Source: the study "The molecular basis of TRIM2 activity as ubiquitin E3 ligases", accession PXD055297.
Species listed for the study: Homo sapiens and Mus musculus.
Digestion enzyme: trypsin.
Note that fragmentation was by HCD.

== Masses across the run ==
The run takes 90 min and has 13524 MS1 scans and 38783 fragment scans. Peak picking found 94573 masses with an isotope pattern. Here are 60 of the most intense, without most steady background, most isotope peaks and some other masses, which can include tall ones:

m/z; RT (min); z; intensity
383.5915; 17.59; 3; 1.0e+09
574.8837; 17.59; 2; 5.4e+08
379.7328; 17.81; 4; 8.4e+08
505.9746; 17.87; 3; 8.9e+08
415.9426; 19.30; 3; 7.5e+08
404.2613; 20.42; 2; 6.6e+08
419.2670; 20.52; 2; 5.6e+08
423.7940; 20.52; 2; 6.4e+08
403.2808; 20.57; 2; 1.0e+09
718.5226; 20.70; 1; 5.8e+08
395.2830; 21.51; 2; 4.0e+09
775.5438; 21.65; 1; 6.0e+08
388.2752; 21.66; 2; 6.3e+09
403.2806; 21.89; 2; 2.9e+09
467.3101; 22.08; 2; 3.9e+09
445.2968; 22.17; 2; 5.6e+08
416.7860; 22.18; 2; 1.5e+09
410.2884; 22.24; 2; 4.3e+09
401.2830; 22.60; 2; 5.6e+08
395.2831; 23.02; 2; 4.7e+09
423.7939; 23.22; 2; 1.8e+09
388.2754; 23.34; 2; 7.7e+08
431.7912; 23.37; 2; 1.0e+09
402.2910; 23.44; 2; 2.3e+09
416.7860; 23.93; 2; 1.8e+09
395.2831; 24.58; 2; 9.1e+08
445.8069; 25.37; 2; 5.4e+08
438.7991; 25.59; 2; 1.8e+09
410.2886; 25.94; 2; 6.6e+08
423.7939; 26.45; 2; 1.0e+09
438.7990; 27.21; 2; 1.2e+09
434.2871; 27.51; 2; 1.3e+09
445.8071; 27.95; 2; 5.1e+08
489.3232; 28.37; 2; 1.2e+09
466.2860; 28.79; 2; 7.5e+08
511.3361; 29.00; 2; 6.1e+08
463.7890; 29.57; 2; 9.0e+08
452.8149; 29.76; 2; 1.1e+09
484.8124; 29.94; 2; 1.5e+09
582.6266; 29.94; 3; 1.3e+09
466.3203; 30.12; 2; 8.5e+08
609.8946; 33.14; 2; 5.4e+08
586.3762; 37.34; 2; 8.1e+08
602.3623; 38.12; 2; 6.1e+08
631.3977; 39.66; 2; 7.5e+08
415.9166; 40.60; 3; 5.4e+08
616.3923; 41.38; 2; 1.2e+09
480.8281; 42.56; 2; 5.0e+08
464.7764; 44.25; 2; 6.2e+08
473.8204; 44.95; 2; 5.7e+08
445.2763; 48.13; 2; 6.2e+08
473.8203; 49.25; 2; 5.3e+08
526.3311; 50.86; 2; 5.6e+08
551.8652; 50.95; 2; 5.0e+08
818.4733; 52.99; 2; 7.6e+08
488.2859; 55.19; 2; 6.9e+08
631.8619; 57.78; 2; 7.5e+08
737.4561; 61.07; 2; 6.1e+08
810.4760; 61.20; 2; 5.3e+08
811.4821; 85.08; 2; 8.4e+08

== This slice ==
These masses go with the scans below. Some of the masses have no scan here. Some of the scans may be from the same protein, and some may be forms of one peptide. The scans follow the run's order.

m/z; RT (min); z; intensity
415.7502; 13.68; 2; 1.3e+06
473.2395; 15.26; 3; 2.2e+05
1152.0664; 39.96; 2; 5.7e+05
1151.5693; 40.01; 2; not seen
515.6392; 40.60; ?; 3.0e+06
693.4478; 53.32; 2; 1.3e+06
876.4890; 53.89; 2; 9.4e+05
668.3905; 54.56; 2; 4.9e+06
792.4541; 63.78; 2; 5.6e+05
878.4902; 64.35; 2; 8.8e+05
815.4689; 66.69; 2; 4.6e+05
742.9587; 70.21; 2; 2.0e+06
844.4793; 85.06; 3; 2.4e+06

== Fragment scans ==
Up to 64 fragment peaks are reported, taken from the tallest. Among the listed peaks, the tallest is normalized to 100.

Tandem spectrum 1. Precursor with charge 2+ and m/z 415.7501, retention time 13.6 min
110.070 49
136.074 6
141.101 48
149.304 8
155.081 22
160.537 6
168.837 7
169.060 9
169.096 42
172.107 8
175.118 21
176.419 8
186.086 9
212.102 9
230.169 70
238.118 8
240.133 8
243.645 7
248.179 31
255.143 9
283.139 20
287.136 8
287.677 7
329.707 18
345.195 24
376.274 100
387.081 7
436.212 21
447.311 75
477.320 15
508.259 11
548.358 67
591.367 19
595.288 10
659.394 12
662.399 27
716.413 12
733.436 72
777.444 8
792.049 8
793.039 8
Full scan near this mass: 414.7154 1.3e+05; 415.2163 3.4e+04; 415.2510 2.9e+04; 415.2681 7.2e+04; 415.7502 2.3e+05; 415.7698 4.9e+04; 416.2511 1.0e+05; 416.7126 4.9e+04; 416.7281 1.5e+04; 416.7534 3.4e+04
Peak identities: no assignments
Assignment: none found

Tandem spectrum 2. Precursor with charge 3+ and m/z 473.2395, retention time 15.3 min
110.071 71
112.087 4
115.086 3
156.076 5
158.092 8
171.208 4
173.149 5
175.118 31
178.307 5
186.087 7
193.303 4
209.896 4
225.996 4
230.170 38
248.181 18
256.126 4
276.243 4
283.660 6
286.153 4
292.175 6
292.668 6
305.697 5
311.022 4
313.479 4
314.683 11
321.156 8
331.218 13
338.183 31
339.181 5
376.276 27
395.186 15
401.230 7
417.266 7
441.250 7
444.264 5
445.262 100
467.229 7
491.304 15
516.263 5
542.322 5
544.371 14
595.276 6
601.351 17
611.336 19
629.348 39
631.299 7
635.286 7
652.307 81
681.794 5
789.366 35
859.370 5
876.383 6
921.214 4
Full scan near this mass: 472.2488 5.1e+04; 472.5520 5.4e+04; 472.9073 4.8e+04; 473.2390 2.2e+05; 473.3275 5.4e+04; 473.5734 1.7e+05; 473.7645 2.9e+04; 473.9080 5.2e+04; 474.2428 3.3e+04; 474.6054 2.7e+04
Peak identities: 110.071 (immonium H), 112.087 (immonium R-NH3), 158.092 (y1-NH3), 175.118 (y1), 186.087 (internal GQ), 230.170 (whole tag), 321.156 (y2-NH3), 331.218 (b1), 338.183 (y2), 395.186 (y6++), 417.266 (a2), 445.262 (b2), 467.229 (y3), 542.322 (b3), 595.276 (y4), 601.351 (a4), 611.336 (b4-H2O), 629.348 (b4), 635.286 (y5-NH3), 652.307 (y5), 789.366 (y6), 859.370 (y7-NH3)
Assignment: (tmt)-TNPSHGQEYR, secure, 99%

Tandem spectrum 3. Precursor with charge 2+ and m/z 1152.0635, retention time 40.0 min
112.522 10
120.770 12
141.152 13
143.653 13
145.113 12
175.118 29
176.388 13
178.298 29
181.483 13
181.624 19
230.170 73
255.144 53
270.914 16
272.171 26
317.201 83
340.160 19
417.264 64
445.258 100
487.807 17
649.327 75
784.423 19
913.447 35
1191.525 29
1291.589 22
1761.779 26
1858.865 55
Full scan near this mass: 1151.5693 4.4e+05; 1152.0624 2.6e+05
Peak identities: 175.118 (y1), 230.170 (whole tag), 255.144 (y2-NH3), 272.171 (y2), 317.201 (b1), 340.160 (internal QPGG), 417.264 (a2), 445.258 (b2), 649.327 (y5), 784.423 (b6), 913.447 (b7), 1291.589 (y11), 1761.779 (y16), 1858.865 (y17)
Assignment: (tmt)-SQPGGQEVVN(deam)QGQDTEFPR, outside chance, 30%; alternatively (tmt)-SQPGGQEVVNQ(deam)GQDTEFPR, outside chance, 20%; alternatively (tmt)-SQPGGQEVVNQGQ(deam)DTEFPR, outside chance, 20%

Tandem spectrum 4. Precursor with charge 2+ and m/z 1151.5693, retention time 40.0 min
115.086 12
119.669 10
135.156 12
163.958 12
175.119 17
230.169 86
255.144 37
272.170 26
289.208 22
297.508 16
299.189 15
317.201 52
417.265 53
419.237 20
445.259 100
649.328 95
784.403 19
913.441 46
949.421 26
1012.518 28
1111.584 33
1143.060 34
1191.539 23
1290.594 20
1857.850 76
Peak identities: 175.119 (y1), 230.169 (whole tag), 255.144 (y2-NH3), 272.170 (y2), 289.208 (a1), 317.201 (b1), 417.265 (a2), 419.237 (y3), 445.259 (b2), 649.328 (y5), 784.403 (b6), 913.441 (b7), 949.421 (y8), 1012.518 (b8), 1111.584 (b9), 1143.060 (p-NH3++), 1191.539 (y10), 1290.594 (y11), 1857.850 (y17)
Assignment: (tmt)-SQPGGQEVVNQGQDTEFPR, secure, 99%

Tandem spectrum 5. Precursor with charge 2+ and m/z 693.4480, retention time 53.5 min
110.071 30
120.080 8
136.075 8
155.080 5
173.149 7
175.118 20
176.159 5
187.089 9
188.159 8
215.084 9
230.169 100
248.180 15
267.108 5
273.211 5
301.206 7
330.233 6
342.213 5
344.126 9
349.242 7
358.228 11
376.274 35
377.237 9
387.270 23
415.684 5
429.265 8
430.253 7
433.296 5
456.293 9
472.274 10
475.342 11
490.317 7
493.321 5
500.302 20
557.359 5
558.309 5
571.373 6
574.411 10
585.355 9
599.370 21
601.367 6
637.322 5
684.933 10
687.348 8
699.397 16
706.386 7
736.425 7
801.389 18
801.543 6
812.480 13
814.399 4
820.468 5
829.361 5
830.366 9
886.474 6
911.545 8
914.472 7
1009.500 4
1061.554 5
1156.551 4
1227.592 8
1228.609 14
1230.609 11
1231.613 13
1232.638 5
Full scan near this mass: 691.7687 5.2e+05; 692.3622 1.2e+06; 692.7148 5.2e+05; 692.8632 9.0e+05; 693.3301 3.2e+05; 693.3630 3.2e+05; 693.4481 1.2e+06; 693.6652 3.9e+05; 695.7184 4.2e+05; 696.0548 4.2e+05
Peak identities: 230.169 (whole tag), 330.233 (a1), 358.228 (b1), 376.274 (y1), 472.274 (b2), 475.342 (y2), 557.359 (a3), 574.411 (y3), 585.355 (b3), 684.933 (p-NH3++), 699.397 (b4), 801.543 (y5), 812.480 (b5), 911.545 (b6)
Assignment: (tmt)-QNINIVVK(tmt), secure, 99%

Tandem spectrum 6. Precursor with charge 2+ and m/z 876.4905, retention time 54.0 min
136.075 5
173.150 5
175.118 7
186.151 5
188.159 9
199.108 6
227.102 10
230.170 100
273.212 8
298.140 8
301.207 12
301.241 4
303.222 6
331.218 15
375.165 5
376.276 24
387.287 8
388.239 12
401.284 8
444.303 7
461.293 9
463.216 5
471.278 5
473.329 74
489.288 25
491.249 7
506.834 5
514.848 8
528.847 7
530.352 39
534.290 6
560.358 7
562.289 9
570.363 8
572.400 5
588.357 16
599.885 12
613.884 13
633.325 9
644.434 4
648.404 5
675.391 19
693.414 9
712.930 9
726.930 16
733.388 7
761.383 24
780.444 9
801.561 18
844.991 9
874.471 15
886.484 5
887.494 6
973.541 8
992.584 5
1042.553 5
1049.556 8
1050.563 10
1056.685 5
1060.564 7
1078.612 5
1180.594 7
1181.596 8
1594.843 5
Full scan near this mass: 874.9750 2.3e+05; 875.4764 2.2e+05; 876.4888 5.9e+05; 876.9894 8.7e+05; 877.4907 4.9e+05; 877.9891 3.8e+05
Peak identities: 136.075 (immonium Y), 230.170 (whole tag), 273.212 (a1), 301.207 (b1), 375.165 (internal PGGY), 376.276 (y1), 388.239 (b2), 461.293 (a3), 471.278 (b3-H2O), 473.329 (y2), 489.288 (b3), 560.358 (a4), 572.400 (y3), 588.357 (b4), 675.391 (b5), 886.484 (b8), 1049.556 (b9), 1050.563 (b9 isotope), 1060.564 (y8-NH3), 1180.594 (b10), 1181.596 (b10 isotope)
Assignment: (tmt)-ASTVSPGGYMVPK(tmt), secure, 99%
Probable second peptide in the scan: (tmt)-TC(cam)AAQLVSYPGK(tmt), charge 2, m/z 876.99; its peaks: 491.249 (b2), 530.352 (y3), 562.289 (b3), 633.325 (b4), 693.414 (y4), 761.383 (b5), 780.444 (y5), 874.471 (b6), 973.541 (b7)

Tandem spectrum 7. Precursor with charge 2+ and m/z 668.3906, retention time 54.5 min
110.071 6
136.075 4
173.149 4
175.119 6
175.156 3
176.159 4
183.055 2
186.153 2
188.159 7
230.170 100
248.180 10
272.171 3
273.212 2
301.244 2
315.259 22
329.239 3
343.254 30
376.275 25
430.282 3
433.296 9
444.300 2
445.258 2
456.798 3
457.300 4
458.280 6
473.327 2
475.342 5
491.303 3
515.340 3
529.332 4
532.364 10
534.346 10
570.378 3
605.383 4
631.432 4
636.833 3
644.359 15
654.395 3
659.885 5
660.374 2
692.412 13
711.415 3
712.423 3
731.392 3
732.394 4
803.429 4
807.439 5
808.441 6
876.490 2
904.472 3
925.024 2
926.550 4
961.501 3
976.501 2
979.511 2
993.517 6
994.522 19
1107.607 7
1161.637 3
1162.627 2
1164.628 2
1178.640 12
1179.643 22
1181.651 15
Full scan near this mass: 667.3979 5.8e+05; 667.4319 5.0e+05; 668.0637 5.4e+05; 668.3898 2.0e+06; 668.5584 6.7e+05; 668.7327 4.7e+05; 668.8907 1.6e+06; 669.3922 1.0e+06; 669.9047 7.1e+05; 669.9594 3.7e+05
Peak identities: 230.170 (whole tag), 315.259 (a1), 343.254 (b1), 376.275 (y1), 433.296 (y2), 529.332 (b2), 534.346 (y3), 605.383 (y4), 644.359 (b3), 692.412 (y5), 731.392 (b4), 807.439 (y6), 976.501 (y7-NH3), 993.517 (y7)
Assignment: (tmt)-IWDSATGK(tmt), secure, 99%

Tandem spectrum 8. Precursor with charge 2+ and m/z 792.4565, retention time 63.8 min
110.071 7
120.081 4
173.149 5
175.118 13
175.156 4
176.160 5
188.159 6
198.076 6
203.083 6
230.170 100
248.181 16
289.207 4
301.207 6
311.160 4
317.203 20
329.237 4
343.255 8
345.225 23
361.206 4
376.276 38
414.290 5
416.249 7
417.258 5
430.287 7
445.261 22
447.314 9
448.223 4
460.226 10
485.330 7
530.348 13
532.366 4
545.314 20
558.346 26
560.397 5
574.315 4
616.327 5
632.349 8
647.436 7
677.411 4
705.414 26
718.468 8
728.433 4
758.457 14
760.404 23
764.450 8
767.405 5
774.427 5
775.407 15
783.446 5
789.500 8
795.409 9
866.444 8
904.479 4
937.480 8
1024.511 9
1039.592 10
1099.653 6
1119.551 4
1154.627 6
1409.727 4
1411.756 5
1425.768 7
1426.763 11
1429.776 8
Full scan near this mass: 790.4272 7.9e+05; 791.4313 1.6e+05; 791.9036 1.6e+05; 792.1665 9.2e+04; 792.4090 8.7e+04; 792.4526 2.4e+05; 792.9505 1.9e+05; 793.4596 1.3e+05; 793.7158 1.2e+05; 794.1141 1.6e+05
Peak identities: 230.170 (whole tag), 289.207 (a1), 317.203 (b1), 376.276 (y1), 430.287 (b2), 447.314 (y2), 545.314 (b3), 560.397 (y3), 632.349 (b4), 647.436 (y4), 718.468 (y5), 783.446 (p-H2O++), 789.500 (y6), 795.409 (b5), 866.444 (b6), 937.480 (b7), 1024.511 (b8), 1039.592 (y8), 1154.627 (y9)
Assignment: (tmt)-SLDSYAASLAK(tmt), secure, 99%

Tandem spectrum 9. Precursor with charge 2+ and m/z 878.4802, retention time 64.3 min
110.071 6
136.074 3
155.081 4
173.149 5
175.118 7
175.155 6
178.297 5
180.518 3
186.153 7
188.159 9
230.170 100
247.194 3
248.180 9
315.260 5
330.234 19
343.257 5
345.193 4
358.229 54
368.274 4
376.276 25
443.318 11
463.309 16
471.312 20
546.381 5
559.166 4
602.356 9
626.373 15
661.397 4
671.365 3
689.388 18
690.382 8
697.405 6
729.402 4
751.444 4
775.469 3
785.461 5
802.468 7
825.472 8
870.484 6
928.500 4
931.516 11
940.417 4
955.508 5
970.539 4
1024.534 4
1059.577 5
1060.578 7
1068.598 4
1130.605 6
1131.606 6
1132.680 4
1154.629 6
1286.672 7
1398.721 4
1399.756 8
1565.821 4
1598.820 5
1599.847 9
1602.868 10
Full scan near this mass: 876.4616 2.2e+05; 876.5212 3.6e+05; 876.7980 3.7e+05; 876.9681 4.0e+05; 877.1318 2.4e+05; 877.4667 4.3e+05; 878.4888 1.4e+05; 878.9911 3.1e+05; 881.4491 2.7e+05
Peak identities: 136.074 (immonium Y), 230.170 (whole tag), 330.234 (a1), 358.229 (b1), 376.276 (y1), 443.318 (a2), 463.309 (y2), 471.312 (b2), 602.356 (b3), 626.373 (y3), 689.388 (b4), 697.405 (y4), 802.468 (b5), 825.472 (y5), 931.516 (b6), 1059.577 (b7), 1130.605 (b8), 1131.606 (b8 isotope), 1154.629 (y8)
Assignment: (tmt)-QIMSLEQAYSK(tmt), probable, 90%

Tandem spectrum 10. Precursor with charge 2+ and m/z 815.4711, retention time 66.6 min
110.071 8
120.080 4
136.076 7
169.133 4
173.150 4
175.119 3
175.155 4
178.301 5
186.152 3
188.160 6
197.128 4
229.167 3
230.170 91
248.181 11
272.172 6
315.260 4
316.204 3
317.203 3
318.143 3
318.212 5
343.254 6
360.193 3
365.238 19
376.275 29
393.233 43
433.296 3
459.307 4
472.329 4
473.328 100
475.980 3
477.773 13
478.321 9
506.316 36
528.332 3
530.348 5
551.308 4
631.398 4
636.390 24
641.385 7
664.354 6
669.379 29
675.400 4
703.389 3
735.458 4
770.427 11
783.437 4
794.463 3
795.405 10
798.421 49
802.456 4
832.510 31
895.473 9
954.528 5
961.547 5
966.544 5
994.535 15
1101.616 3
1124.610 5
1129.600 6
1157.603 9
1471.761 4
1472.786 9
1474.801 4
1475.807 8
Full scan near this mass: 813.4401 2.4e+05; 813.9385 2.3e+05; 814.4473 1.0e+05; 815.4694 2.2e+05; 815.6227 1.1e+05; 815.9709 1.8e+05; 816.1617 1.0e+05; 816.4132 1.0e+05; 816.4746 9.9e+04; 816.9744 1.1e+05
Peak identities: 136.076 (immonium Y), 169.133 (internal PV-CO), 197.128 (internal PV), 230.170 (whole tag), 360.193 (internal PVY), 365.238 (a1), 376.275 (y1), 393.233 (b1), 473.328 (y2), 478.321 (a2), 506.316 (b2), 636.390 (y3), 641.385 (a3), 669.379 (b3), 735.458 (y4), 770.427 (a4), 798.421 (b4), 832.510 (y5), 895.473 (b5), 961.547 (y6), 966.544 (a6), 994.535 (b6), 1124.610 (y7), 1157.603 (b7)
Assignment: (tmt)-YLYEPVYPK(tmt), secure, 99%

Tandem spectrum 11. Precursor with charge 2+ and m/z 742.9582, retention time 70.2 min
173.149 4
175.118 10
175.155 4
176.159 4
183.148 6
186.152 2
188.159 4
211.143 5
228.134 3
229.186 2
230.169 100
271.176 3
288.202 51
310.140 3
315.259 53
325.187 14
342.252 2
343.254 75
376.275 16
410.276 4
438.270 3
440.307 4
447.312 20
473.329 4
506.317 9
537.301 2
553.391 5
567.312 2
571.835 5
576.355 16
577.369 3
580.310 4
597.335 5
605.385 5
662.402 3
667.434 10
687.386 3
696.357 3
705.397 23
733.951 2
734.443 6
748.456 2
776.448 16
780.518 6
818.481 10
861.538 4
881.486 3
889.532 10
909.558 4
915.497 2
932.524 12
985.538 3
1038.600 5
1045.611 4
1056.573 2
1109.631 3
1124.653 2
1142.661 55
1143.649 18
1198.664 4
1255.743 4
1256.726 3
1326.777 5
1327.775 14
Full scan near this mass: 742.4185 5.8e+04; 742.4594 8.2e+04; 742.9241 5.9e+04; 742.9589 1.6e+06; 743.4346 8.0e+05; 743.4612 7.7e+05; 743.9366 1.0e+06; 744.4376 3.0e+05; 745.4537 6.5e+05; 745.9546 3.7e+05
Peak identities: 183.148 (internal PL-CO), 211.143 (internal PL), 228.134 (internal LN), 230.169 (whole tag), 315.259 (a1), 325.187 (internal PLN), 343.254 (b1), 376.275 (y1), 438.270 (internal PLNI), 440.307 (b2), 447.312 (y2), 553.391 (b3), 567.312 (internal PLNIE), 571.835 (y8++), 576.355 (y3), 667.434 (b4), 687.386 (y4-H2O), 696.357 (internal PLNIEE), 705.397 (y4), 733.951 (p-H2O++), 734.443 (p-NH3++), 780.518 (b5), 818.481 (y5), 909.558 (b6), 915.497 (y6-NH3), 932.524 (y6), 1038.600 (b7), 1045.611 (y7), 1109.631 (b8), 1124.653 (y8-H2O), 1142.661 (y8)
Assignment: (tmt)-LPLNIEEAK(tmt), secure, 99%
Probable second peptide in the scan: (tmt)-IYVGNLPPDIR, charge 2, m/z 743.44; its peaks: 175.118 (y1), 288.202 (y2), 506.317 (b2), 597.335 (y5), 605.385 (b3), 662.402 (b4), 776.448 (b5), 881.486 (y8), 889.532 (b6), 1198.664 (b9)

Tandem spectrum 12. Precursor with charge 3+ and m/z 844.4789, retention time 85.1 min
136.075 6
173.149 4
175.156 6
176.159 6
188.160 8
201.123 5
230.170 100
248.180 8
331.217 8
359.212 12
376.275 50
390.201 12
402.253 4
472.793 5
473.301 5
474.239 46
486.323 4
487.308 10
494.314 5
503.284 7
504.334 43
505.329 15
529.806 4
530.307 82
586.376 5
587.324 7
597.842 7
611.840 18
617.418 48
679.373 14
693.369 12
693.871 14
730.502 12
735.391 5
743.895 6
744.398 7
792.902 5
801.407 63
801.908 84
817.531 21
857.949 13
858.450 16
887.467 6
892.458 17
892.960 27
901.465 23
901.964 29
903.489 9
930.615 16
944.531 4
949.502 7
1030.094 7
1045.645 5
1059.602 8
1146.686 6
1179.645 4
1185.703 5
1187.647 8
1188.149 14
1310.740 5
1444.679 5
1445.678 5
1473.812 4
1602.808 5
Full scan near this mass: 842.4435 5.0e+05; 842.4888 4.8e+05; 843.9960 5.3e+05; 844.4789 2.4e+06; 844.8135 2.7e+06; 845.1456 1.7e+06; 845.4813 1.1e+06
Peak identities: 136.075 (immonium Y), 201.123 (internal LS), 230.170 (whole tag), 331.217 (a1), 359.212 (b1), 376.275 (y1), 472.793 (b4++), 474.239 (b2), 486.323 (y2-H2O), 487.308 (y2-NH3), 504.334 (y2), 530.307 (b5++), 586.376 (internal DIK(tmt)), 587.324 (b3), 611.840 (b6++), 617.418 (y3), 693.369 (b7++), 693.871 (b7++ isotope), 730.502 (y4), 743.895 (b8++), 744.398 (b8++ isotope), 792.902 (b9-NH3++), 801.407 (b9++), 801.908 (b9++ isotope), 817.531 (y5), 857.949 (b10++), 858.450 (b10++ isotope), 892.458 (b11-H2O++), 892.960 (b11-NH3++), 901.465 (b11++), 901.964 (b11++ isotope), 930.615 (y6), 949.502 (b12-NH3++), 1045.645 (y7), 1059.602 (b5), 1146.686 (y8)
Assignment: (tmt)-EDIK(tmt)DYYTDLSILQK(tmt), secure, 99%

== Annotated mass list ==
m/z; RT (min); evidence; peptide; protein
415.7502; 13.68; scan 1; unknown; -
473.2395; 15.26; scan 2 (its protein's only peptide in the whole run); (tmt)-TNPSHGQEYR; Il6st (rests on one peptide)
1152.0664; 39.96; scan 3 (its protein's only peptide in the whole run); (tmt)-SQPGGQEVVN(deam)QGQDTEFPR (only a guess); Zbtb10, if the peptide is right (rests on one peptide)
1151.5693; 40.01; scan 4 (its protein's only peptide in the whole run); (tmt)-SQPGGQEVVNQGQDTEFPR; Zbtb10 (rests on one peptide)
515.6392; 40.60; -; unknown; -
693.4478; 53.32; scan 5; (tmt)-QNINIVVK(tmt); Vps13c
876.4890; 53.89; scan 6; (tmt)-ASTVSPGGYMVPK(tmt); Ahdc1
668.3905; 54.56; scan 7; (tmt)-IWDSATGK(tmt); Apaf1
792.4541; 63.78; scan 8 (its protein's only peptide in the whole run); (tmt)-SLDSYAASLAK(tmt); Gpr161 (rests on one peptide)
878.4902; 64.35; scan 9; (tmt)-QIMSLEQAYSK(tmt); Vps13c
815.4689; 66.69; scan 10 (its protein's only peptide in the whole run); (tmt)-YLYEPVYPK(tmt); Ric1 (rests on one peptide)
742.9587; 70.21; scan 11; (tmt)-LPLNIEEAK(tmt); Apaf1
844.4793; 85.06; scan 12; (tmt)-EDIK(tmt)DYYTDLSILQK(tmt); Apaf1

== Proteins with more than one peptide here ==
- Scans 5 and 9: 2 peptides of Intermembrane lipid transfer protein VPS13C (Vps13c, Q8BX70). These scans cover residues 2186-2193 and 3129-3139 of its 3748 residues.
- Scans 7, 11 and 12: 3 peptides of Apoptotic protease-activating factor 1 (Apaf1, O88879). These scans cover residues 216-224, 377-391 and 683-690 of its 1249 residues.